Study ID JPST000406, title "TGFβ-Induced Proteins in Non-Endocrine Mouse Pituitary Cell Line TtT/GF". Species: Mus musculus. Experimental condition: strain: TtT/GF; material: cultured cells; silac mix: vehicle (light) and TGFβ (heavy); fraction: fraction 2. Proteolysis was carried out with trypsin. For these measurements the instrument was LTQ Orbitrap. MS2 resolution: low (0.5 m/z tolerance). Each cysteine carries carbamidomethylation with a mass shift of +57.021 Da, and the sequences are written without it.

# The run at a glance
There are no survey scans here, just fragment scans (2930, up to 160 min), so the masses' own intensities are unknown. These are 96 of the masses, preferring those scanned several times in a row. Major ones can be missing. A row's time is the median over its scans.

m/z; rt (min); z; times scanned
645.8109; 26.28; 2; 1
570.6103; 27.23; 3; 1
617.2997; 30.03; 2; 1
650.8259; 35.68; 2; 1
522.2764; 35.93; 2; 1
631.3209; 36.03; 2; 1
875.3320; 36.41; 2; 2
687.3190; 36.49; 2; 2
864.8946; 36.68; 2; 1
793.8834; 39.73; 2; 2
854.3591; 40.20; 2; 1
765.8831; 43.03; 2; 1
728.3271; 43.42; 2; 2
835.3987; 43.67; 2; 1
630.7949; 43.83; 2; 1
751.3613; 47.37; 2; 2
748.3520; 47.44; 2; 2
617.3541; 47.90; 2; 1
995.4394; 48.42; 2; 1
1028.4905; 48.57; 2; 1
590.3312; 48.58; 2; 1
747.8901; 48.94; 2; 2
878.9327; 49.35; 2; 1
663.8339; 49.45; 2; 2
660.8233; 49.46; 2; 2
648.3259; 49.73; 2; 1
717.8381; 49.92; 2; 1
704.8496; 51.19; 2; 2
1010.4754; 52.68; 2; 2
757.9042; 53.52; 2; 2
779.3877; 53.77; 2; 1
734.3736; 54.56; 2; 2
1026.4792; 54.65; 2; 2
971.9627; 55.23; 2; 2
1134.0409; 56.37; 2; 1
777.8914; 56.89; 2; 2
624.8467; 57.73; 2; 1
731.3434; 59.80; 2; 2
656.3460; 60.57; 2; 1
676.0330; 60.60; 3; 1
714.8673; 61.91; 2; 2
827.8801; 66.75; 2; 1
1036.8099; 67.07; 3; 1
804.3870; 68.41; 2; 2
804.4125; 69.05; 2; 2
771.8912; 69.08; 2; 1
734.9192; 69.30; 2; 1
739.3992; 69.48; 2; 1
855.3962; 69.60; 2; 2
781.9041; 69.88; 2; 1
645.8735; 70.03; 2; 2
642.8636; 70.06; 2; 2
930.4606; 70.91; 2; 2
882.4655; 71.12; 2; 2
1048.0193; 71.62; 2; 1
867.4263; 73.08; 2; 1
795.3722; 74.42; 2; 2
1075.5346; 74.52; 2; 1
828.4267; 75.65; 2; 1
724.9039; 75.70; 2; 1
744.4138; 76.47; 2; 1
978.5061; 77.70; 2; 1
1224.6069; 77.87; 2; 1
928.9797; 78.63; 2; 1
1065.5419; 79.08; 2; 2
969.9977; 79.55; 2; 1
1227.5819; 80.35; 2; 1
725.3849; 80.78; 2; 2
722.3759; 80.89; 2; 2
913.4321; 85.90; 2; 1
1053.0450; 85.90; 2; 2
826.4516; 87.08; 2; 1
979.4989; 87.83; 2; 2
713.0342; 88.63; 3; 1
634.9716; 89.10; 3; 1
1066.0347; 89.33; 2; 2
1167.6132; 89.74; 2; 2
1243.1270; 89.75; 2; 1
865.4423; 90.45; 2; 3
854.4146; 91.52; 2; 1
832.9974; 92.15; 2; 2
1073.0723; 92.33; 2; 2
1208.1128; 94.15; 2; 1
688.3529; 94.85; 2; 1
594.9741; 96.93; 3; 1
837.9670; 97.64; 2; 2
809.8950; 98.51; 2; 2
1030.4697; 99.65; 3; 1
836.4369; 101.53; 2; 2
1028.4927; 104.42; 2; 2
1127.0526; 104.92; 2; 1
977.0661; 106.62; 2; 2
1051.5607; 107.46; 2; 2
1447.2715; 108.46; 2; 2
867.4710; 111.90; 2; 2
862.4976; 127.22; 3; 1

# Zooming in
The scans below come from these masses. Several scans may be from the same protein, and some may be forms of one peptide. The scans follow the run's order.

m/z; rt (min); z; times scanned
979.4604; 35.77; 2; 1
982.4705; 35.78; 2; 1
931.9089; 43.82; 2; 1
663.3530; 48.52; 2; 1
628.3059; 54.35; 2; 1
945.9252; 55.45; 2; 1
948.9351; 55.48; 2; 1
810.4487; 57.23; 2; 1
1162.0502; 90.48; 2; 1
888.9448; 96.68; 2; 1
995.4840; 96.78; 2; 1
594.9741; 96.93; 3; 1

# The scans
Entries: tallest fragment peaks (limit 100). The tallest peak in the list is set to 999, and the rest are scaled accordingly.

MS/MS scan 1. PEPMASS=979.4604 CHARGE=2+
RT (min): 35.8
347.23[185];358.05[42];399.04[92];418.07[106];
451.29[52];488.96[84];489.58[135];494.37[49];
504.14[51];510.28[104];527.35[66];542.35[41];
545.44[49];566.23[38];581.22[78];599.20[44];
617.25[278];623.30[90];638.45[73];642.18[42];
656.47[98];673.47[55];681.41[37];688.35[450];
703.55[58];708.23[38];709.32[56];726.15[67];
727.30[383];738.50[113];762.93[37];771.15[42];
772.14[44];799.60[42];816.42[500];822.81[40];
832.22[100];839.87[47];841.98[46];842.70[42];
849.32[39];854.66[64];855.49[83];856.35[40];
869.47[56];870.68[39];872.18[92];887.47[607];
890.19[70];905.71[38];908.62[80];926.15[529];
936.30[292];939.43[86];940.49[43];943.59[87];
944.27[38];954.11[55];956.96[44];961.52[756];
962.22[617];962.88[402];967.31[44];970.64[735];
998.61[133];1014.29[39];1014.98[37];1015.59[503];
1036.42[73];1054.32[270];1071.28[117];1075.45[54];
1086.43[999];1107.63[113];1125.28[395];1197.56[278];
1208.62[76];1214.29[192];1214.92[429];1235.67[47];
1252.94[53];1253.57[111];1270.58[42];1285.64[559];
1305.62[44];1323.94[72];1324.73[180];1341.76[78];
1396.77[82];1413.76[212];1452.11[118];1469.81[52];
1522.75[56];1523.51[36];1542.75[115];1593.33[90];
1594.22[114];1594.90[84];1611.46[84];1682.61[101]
Best candidate: QSAEEQAQAQAQAQAAAEK
P(correct): 0.99
From: Plectin (Plec, Q9QXS1)
Ion assignments:
1086.43 → y_11
970.64 → precursor-H2O 2+
887.47 → y_9
1285.64 → y_13
1015.59 → y_10
816.42 → y_8
688.35 → y_7
1214.92 → y_12
727.30 → b_7-NH3
1197.56 → y_12-NH3
617.25 → y_6
1054.32 → b_10-NH3
1413.76 → y_14
347.23 → y_3
1324.73 → b_13-NH3
998.61 → y_10-NH3
1071.28 → b_10
1542.75 → y_15
1253.57 → b_12-NH3
418.07 → y_4
1682.61 → b_17
872.18 → b_8 or y_17 2+
399.04 → b_4-NH3
943.59 → b_9
855.49 → b_8-NH3
1396.77 → y_14-NH3
1341.76 → b_13
527.35 → b_5-H2O
1522.75 → b_15-H2O
869.47 → y_9-H2O
673.47 → b_6
1469.81 → b_14
1270.58 → b_12
856.35 → b_8-NH3 iso1

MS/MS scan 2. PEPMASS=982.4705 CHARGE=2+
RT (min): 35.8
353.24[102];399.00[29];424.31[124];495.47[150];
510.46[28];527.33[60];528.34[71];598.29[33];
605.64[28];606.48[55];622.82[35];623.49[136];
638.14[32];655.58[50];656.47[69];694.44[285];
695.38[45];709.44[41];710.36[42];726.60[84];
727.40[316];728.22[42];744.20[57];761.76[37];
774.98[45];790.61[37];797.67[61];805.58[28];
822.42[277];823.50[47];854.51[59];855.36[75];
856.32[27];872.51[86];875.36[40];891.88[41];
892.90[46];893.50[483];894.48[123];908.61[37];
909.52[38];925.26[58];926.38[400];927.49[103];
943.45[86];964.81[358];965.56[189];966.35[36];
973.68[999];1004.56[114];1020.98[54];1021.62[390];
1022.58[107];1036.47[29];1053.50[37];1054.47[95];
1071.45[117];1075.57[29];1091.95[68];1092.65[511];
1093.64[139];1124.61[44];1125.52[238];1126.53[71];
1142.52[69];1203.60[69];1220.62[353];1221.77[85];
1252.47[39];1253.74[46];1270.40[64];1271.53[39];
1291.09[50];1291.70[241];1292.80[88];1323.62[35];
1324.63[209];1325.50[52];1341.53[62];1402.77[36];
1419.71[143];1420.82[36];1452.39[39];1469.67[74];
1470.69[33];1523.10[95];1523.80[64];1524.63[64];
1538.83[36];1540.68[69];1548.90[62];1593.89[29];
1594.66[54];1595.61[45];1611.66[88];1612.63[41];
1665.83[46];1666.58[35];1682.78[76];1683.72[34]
Against scan 1, this peptide measures about 6.02 Da heavier. Shared peaks include scan 1's b_9, b_10, b_14 and b_17. Moved by the same mass: that scan's y_3 to 353.24, y_4 to 424.31, y_6 to 623.49, y_7 to 694.44, y_8 to 822.42.
Best candidate: QSAEEQAQAQAQAQAAAEK(+6)
P(correct): 0.99
From: Plectin (Plec, Q9QXS1)
Ion assignments:
973.68 → precursor-H2O 2+
1092.65 → y_11
893.50 → y_9
926.38 → b_9-NH3
1021.62 → y_10
1220.62 → y_12
727.40 → b_7-NH3
694.44 → y_7
822.42 → y_8
1291.70 → y_13
1125.52 → b_11-NH3
1324.63 → b_13-NH3
495.47 → y_5
1419.71 → y_14
1093.64 → y_11 iso1
623.49 → y_6
424.31 → y_4
894.48 → y_9 iso1
1071.45 → b_10
1004.56 → y_10-NH3
1022.58 → y_10 iso1
927.49 → b_9-NH3 iso1
353.24 → y_3
1054.47 → b_10-NH3
1292.80 → y_13 iso1
1611.66 → b_16
872.51 → b_8
943.45 → b_9
1221.77 → y_12 iso1
1682.78 → b_17
855.36 → b_8-NH3
1469.67 → b_14
528.34 → b_5-NH3
1126.53 → b_11-NH3 iso1
1203.60 → y_12-NH3
1142.52 → b_11
1540.68 → b_15
1523.80 → b_15-NH3
1524.63 → b_15-NH3 iso1
1548.90 → y_15
527.33 → b_5-H2O
854.51 → b_8-H2O
1594.66 → b_16-NH3
1325.50 → b_13-NH3 iso1
823.50 → y_8 iso1
1665.83 → b_17-NH3
774.98 → y_15 2+
695.38 → y_7 iso1
1595.61 → b_16-NH3 iso1
1124.61 → b_11-H2O
710.36 → y_14 2+
728.22 → b_7-NH3 iso1
1612.63 → b_16 iso1
1053.50 → b_10-H2O
1420.82 → y_14 iso1
1402.77 → y_14-NH3
1323.62 → b_13-H2O
1683.72 → b_17 iso1
1470.69 → b_14 iso1
1075.57 → y_11-NH3
856.32 → b_8-NH3 iso1

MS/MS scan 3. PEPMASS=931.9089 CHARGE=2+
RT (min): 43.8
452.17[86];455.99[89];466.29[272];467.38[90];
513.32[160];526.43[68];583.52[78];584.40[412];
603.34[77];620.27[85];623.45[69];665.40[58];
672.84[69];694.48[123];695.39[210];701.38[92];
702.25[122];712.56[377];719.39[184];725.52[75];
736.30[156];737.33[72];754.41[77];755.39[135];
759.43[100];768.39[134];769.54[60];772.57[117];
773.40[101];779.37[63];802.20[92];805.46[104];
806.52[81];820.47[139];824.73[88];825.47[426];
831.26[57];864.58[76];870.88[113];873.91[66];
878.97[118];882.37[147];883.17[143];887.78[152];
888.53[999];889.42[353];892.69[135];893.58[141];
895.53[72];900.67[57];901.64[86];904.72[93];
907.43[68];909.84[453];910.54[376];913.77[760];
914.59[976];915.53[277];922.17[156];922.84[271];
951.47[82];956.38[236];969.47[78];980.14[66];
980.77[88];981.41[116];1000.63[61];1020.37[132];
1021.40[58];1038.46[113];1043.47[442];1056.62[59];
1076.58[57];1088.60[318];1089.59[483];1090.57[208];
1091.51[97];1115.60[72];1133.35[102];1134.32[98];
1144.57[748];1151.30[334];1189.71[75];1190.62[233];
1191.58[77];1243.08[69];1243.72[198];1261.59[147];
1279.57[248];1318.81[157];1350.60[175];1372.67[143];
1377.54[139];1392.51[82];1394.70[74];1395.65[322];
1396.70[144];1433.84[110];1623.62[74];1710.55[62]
Best candidate: CSNEEVTSMIQAGDTSK(+6)
P(correct): 0.99
From: Inverted formin-2 (Inf2, Q0GNC1)
Ion assignments:
1144.57 → y_11
1043.47 → y_10
825.47 → y_8
584.40 → y_6
712.56 → y_7
1151.30 → b_10
922.84 → precursor-H2O 2+
1279.57 → b_11
956.38 → y_9
695.39 → y_7-NH3
1243.72 → y_12
719.39 → b_6
1350.60 → b_12
513.32 → y_5
1261.59 → b_11-H2O
1372.67 → y_13
820.47 → b_7
1020.37 → b_9-H2O
702.25 → b_6-NH3
1038.46 → b_9
1133.35 → b_10-H2O
802.20 → b_7-H2O
701.38 → b_6-H2O
620.27 → b_5
603.34 → b_5-NH3
1623.62 → b_15
907.43 → b_8
1710.55 → b_16

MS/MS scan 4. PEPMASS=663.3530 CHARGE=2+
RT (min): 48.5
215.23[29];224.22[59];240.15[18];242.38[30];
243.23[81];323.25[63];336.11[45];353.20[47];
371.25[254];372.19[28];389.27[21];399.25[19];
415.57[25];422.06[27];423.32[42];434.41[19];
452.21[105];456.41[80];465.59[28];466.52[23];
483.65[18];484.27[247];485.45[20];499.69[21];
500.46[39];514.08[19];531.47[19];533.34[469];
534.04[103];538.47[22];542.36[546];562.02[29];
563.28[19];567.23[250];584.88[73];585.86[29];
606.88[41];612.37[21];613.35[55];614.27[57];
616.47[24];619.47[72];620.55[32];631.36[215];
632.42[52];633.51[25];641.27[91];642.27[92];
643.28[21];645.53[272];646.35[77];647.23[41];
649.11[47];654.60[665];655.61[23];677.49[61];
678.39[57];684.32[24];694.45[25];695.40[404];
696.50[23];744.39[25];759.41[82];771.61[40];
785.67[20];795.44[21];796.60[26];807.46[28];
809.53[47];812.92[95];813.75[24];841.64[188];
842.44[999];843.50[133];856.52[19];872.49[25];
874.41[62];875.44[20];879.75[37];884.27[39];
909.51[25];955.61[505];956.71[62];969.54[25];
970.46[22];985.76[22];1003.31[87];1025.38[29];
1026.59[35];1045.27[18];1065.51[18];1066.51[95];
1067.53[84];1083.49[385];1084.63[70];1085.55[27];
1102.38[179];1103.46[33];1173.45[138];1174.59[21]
Best candidate: LEQLFQDEVAK(+6)
P(correct): 0.99
From: Plectin (Plec, Q9QXS1)
Ion assignments:
842.44 → y_7
654.60 → precursor-H2O 2+
542.36 → y_9 2+
955.61 → y_8
533.34 → y_9-H2O 2+
695.40 → y_6
1083.49 → y_9
371.25 → b_3
567.23 → y_5
484.27 → b_4
631.36 → b_5
1102.38 → b_9
1173.45 → b_10
843.50 → y_7 iso1
452.21 → y_4
1066.51 → y_9-NH3
1003.31 → b_8
759.41 → b_6
243.23 → b_2
456.41 → a_4
323.25 → y_3
956.71 → y_8 iso1
874.41 → b_7
224.22 → y_2
614.27 → b_5-NH3
613.35 → b_5-H2O
632.42 → b_5 iso1
353.20 → b_3-H2O
1103.46 → b_9 iso1
215.23 → a_2
372.19 → b_3 iso1
696.50 → y_6 iso1
1174.59 → b_10 iso1
485.45 → b_4 iso1
875.44 → b_7 iso1

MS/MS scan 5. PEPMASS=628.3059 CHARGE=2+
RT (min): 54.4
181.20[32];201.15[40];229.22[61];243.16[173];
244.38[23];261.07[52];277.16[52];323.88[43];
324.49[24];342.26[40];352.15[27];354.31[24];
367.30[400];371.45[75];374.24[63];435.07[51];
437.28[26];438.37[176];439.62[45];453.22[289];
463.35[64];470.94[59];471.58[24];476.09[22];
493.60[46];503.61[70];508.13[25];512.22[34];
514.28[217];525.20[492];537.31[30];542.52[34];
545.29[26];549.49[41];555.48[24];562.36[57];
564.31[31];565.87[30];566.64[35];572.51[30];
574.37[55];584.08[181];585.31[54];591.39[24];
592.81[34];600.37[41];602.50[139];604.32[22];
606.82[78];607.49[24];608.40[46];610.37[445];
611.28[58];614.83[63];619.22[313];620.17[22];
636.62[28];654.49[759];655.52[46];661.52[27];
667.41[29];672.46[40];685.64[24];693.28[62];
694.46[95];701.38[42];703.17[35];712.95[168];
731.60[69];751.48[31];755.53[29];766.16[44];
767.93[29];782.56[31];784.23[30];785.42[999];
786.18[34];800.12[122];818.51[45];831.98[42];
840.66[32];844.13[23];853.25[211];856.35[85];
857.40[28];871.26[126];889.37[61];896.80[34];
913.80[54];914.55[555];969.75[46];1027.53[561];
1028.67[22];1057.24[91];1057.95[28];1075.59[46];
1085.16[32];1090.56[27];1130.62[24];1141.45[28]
Best candidate: EVLEMESAWR(+6)
P(correct): 0.99
From: Plectin (Plec, Q9QXS1)
Ion assignments:
785.42 → y_6
654.49 → y_5
1027.53 → y_8
914.55 → y_7
525.20 → y_4
367.30 → y_2
619.22 → precursor-H2O 2+
453.22 → b_4-H2O
514.28 → y_8 2+
438.37 → y_3
602.50 → b_5
889.37 → b_8
229.22 → b_2
1075.59 → b_9
655.52 → y_5 iso1
818.51 → b_7
342.26 → b_3
201.15 → a_2
181.20 → y_1
1028.67 → y_8 iso1

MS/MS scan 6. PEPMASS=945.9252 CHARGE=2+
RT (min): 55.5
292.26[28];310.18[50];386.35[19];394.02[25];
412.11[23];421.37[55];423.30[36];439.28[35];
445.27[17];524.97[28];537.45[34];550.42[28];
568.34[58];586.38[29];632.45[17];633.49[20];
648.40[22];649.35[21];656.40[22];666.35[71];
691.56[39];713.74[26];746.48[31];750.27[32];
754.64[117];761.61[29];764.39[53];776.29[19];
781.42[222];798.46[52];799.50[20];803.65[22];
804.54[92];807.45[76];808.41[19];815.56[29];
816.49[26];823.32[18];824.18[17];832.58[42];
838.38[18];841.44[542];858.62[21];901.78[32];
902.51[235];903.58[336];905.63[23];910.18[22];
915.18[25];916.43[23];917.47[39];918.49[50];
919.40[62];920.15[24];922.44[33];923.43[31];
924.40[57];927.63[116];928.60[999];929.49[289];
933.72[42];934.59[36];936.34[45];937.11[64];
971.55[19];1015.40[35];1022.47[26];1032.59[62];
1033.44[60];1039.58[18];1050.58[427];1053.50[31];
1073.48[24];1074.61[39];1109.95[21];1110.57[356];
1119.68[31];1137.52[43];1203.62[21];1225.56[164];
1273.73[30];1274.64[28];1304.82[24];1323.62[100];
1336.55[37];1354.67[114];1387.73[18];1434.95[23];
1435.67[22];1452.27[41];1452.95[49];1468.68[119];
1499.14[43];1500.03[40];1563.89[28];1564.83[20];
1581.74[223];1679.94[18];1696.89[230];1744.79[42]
Best candidate: GHDLNEDGLVSWEEYK
P(correct): 0.99
From: Calumenin (Calu, O35887)
Ion assignments:
841.44 → y_6
1050.58 → b_10
1110.57 → y_9
1696.89 → y_14
1581.74 → b_14 or y_13
781.42 → b_7
1225.56 → y_10
1468.68 → y_12
1354.67 → y_11
1323.62 → b_12
666.35 → b_6
937.11 → precursor-H2O 2+
1032.59 → b_10-H2O
568.34 → y_4
421.37 → y_3-H2O
764.39 → b_7-NH3
1137.52 → b_11
1744.79 → b_15
917.47 → y_15 2+
423.30 → b_4
439.28 → y_3
537.45 → b_5
922.44 → y_7-H2O
1053.50 → y_8
648.40 → b_6-H2O
1435.67 → b_13-NH3
838.38 → b_8

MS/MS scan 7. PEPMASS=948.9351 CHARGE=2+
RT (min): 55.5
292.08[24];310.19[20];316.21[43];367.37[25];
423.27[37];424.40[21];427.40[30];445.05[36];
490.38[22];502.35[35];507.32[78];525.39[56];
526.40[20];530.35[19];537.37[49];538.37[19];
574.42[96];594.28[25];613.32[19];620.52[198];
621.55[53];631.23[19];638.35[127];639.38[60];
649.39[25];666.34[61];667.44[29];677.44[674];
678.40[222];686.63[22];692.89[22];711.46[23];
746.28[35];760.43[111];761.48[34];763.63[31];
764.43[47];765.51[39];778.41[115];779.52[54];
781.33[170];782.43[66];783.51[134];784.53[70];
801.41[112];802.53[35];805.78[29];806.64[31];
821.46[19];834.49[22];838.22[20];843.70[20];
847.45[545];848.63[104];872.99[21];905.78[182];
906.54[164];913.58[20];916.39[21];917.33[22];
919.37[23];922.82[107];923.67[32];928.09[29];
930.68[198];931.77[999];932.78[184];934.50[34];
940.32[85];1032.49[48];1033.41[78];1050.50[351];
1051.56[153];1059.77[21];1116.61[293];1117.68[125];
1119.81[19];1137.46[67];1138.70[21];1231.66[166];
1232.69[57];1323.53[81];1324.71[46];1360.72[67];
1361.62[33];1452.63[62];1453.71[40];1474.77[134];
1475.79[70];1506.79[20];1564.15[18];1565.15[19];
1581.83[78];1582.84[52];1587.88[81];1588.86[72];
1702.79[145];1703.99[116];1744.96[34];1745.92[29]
Relative to scan 6, the neutral mass is about 6.02 Da heavier. The peaks in common include that scan's b_4, b_5, b_6, b_7, b_10, b_11 and b_12. Shifted by that mass: that scan's y_4 to 574.42, y_6 to 847.45, y_9 to 1116.61, y_10 to 1231.66, y_11 to 1360.72.
Best candidate: GHDLNEDGLVSWEEYK(+6)
P(correct): 0.99
From: Calumenin (Calu, O35887)
Ion assignments:
847.45 → y_6
1050.50 → b_10
1116.61 → y_9
781.33 → b_7
1231.66 → y_10
1051.56 → b_10 iso1
1702.79 → y_14
1474.77 → y_12
638.35 → a_6
1117.68 → y_9 iso1
760.43 → y_5
848.63 → y_6 iso1
574.42 → y_4
940.32 → precursor-H2O 2+
1323.53 → b_12
1587.88 → y_13
1581.83 → b_14
1033.41 → b_10-NH3
1588.86 → y_13 iso1
1475.79 → y_12 iso1
1137.46 → b_11
1360.72 → y_11
782.43 → b_7 iso1
1452.63 → b_13
666.34 → b_6
1232.69 → y_10 iso1
1582.84 → b_14 iso1
537.37 → b_5
1032.49 → b_10-H2O
764.43 → b_7-NH3
1324.71 → b_12 iso1
316.21 → y_2
1453.71 → b_13 iso1
423.27 → b_4
934.50 → b_9-NH3
761.48 → y_5 iso1
1361.62 → y_11 iso1
667.44 → b_6 iso1
649.39 → b_6-NH3
292.08 → b_3-H2O
310.19 → b_3
538.37 → b_5 iso1

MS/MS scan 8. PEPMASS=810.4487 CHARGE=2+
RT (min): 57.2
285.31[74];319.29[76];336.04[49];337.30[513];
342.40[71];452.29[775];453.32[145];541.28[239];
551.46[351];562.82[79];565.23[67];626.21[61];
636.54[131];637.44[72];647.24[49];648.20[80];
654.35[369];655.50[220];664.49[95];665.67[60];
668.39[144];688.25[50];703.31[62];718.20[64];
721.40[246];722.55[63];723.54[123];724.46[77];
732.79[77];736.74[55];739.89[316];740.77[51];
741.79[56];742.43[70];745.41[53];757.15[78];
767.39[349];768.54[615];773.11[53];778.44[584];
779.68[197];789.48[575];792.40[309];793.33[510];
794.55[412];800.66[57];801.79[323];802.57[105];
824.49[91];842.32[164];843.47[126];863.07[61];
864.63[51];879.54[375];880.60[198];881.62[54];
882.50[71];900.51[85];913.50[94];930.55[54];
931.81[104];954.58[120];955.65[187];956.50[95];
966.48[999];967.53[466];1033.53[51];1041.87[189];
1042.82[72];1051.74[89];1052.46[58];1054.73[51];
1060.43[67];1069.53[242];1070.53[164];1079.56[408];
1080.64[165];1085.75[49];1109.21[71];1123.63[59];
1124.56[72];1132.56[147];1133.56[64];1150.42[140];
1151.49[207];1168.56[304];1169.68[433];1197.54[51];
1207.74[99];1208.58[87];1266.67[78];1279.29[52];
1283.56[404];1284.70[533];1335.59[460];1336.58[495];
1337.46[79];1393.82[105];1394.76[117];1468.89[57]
Best candidate: LLDAQLSTGGIVDPSK(+6)
P(correct): 0.99
From: Plectin (Plec, Q9QXS1)
Ion assignments:
966.48 → y_10
452.29 → y_4
778.44 → y_8
337.30 → y_3
967.53 → y_10 iso1
1079.56 → y_11
1283.56 → b_13
879.54 → y_9
654.35 → b_6
551.46 → y_5
801.79 → precursor-H2O 2+
1168.56 → b_12
721.40 → y_7
1069.53 → b_11
541.28 → b_5
1151.49 → b_12-NH3
880.60 → y_9 iso1
1080.64 → y_11 iso1
1070.53 → b_11 iso1
842.32 → b_8
453.32 → y_4 iso1
636.54 → b_6-H2O
723.54 → b_7-H2O
1393.82 → y_14
1207.74 → y_12
664.49 → y_6
824.49 → b_8-H2O
1208.58 → y_12 iso1
1266.67 → b_13-NH3
319.29 → y_3-H2O
882.50 → b_9-NH3
722.55 → y_7 iso1
703.31 → y_7-H2O
1052.46 → b_11-NH3

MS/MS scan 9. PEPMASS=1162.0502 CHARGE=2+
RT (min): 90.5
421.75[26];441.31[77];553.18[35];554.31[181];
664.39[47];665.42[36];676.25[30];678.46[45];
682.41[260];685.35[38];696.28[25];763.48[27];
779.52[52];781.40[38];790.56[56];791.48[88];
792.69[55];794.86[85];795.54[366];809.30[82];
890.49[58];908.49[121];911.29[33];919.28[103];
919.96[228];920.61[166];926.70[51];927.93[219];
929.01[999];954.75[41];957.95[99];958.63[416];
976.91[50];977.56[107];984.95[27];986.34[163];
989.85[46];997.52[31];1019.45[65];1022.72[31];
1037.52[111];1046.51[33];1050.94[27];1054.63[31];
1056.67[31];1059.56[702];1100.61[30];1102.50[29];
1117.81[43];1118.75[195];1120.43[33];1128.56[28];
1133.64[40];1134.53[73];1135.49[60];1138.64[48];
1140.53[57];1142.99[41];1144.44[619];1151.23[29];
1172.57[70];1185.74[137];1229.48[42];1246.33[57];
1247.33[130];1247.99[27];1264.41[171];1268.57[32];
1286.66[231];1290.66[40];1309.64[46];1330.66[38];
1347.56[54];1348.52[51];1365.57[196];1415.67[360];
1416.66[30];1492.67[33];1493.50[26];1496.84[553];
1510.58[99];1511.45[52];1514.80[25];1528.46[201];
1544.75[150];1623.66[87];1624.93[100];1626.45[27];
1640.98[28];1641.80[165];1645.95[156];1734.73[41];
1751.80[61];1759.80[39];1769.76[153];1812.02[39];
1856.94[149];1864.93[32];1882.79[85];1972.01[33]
Best candidate: GFFDPNTEENLTYLQLMER(+6)
P(correct): 0.99
From: Plectin (Plec, Q9QXS1)
Ion assignments:
929.01 → y_15 2+
1059.56 → y_8
958.63 → y_7
795.54 → y_6
1415.67 → y_11
682.41 → y_5
1286.66 → y_10
919.96 → y_15-H2O 2+
1365.57 → b_12
554.31 → y_4
1264.41 → b_11
1641.80 → b_14
986.34 → y_16 2+
1645.95 → y_13
1769.76 → b_15
1544.75 → y_12
1856.94 → y_15
908.49 → b_8
1037.52 → b_9
977.56 → y_16-H2O 2+
1510.58 → b_13-H2O
1623.66 → b_14-H2O
1882.79 → b_16
441.31 → y_3
1134.53 → b_10-NH3
1172.57 → y_9
1019.45 → b_9-H2O
1751.80 → b_15-H2O
1135.49 → b_10-NH3 iso1
890.49 → b_8-H2O
1347.56 → b_12-H2O
1511.45 → b_13-H2O iso1
664.39 → y_5-H2O
1759.80 → y_14
1972.01 → y_16
1864.93 → b_16-H2O
1416.66 → y_11 iso1

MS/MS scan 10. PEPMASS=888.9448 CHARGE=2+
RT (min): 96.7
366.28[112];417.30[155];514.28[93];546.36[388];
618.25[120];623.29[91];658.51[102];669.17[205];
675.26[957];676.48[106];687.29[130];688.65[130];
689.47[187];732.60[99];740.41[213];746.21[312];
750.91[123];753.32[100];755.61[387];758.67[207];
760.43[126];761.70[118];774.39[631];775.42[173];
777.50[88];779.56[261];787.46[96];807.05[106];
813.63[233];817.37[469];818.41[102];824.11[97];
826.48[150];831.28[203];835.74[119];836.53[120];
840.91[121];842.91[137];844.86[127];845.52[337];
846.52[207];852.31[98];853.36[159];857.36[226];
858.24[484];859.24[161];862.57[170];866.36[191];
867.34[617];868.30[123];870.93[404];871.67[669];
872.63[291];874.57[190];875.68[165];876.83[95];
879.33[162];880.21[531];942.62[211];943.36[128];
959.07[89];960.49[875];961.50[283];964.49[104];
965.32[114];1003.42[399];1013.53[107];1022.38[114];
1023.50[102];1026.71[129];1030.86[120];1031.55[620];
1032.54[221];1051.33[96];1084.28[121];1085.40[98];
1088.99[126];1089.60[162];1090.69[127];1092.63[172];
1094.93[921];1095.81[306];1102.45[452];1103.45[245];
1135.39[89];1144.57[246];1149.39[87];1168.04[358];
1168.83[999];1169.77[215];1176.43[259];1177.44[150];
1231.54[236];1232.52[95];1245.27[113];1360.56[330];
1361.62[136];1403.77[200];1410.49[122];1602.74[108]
Best candidate: YLQDLLAWVEENQR
P(correct): 0.99
From: Plectin (Plec, Q9QXS1)
Ion assignments:
675.26 → y_5
960.49 → y_7
774.39 → y_6
1031.55 → y_8
880.21 → precursor-H2O 2+
817.37 → b_7
1102.45 → b_9
1003.42 → b_8
546.36 → y_4
1360.56 → b_11
746.21 → b_6
961.50 → y_7 iso1
1144.57 → y_9
1103.45 → b_9 iso1
1231.54 → b_10
1032.54 → y_8 iso1
775.42 → y_6 iso1
417.30 → y_3
1361.62 → b_11 iso1
943.36 → y_7-NH3
750.91 → y_12 2+
1602.74 → b_13
818.41 → b_7 iso1
1232.52 → b_10 iso1

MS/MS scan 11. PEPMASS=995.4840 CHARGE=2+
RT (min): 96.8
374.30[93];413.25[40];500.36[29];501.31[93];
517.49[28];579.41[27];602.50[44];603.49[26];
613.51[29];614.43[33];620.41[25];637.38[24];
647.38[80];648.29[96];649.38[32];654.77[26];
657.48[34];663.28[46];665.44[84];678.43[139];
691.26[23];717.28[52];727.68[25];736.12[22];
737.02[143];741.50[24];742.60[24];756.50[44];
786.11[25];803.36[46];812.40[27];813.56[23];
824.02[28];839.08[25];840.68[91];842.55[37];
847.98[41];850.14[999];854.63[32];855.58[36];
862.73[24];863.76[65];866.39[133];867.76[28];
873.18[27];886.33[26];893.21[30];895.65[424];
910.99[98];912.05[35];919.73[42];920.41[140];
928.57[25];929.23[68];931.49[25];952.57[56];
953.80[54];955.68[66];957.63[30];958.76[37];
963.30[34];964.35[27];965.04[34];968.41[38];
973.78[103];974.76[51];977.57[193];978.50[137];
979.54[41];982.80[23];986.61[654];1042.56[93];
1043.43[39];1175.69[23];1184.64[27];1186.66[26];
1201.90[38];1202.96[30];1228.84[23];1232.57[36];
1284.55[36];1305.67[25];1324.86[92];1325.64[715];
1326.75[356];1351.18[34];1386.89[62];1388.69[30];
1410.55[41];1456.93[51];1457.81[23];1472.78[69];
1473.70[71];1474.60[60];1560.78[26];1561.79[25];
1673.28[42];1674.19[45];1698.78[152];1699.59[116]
Best candidate: QYPEFPWSDVQAEIFK(+6)
P(correct): 0.99
From: Tubulin--tyrosine ligase-like protein 12 (Ttll12, Q3UDE2)
Ion assignments:
850.14 → y_14 2+
1325.64 → y_11
986.61 → precursor-H2O 2+
1326.75 → y_11 iso1
1698.78 → y_14
737.02 → y_12 2+
920.41 → a_7
1699.59 → y_14 iso1
648.29 → b_5-NH3
1042.56 → y_9
501.31 → b_4-NH3
840.68 → y_7
665.44 → b_5
647.38 → b_5-H2O
1473.70 → y_12 iso1
1472.78 → y_12
955.68 → y_8
413.25 → y_3
1043.43 → y_9 iso1
1232.57 → b_10-NH3
649.38 → b_5-NH3 iso1
500.36 → b_4-H2O
613.51 → y_5
1560.78 → b_13-NH3
1561.79 → b_13-NH3 iso1
741.50 → y_6
637.38 → a_5

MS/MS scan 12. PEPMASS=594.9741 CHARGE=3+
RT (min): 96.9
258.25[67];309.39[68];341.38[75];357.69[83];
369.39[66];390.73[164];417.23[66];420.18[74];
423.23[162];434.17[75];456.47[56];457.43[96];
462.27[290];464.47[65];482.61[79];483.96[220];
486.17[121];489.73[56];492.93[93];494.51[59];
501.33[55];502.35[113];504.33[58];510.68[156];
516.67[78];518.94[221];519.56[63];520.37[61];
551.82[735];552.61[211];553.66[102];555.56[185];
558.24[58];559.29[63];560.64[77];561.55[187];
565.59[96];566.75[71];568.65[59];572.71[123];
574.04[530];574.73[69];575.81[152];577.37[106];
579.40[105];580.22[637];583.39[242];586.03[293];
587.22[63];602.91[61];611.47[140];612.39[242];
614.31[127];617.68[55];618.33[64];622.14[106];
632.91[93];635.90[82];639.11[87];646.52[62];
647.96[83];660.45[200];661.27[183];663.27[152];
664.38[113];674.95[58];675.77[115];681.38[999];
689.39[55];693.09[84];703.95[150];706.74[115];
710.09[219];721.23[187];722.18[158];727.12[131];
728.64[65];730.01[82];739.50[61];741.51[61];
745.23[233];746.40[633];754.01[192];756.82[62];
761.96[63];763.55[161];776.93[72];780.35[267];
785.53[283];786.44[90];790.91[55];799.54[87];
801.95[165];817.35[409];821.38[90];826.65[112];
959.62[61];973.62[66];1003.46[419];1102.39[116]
Against scan 10, this peptide measures about 6.03 Da heavier. Recurring here: that scan's b_6, b_7 and b_8. Moved by the same mass, divided by the ion's charge: that scan's y_3 to 423.23, y_5 to 681.38, y_6 to 780.35, y_12 2+ to 754.01.
Best candidate: YLQDLLAWVEENQR(+6)
P(correct): 0.99
From: Plectin (Plec, Q9QXS1)
Ion assignments:
681.38 → y_5
551.82 → b_9 2+
746.40 → b_6
1003.46 → b_8
817.35 → b_7
780.35 → y_6
483.96 → y_7 2+
754.01 → y_12 2+
423.23 → y_3
663.27 → y_5-H2O
575.81 → y_9 2+
502.35 → b_8 2+

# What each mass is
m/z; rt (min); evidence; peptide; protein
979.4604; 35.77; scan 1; QSAEEQAQAQAQAQAAAEK; Plec
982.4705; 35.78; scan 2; QSAEEQAQAQAQAQAAAEK(+6); Plec
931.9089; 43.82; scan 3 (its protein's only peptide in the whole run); CSNEEVTSMIQAGDTSK(+6); Inf2 (rests on one peptide)
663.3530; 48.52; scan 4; LEQLFQDEVAK(+6); Plec
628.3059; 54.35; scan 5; EVLEMESAWR(+6); Plec
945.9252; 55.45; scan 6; GHDLNEDGLVSWEEYK; Calu
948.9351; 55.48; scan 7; GHDLNEDGLVSWEEYK(+6); Calu
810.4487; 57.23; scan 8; LLDAQLSTGGIVDPSK(+6); Plec
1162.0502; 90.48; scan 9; GFFDPNTEENLTYLQLMER(+6); Plec
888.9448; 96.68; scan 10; YLQDLLAWVEENQR; Plec
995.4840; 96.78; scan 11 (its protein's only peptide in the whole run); QYPEFPWSDVQAEIFK(+6); Ttll12 (rests on one peptide)
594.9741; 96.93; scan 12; YLQDLLAWVEENQR(+6); Plec

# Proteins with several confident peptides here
- Scans 1, 2, 4, 5, 8, 9, 10 and 12: 6 peptides of Plectin (Plec, Q9QXS1). These scans cover residues 669-682, 2264-2282, 2661-2671, 3277-3292, 3819-3828 and 4233-4251 of its 4691 residues.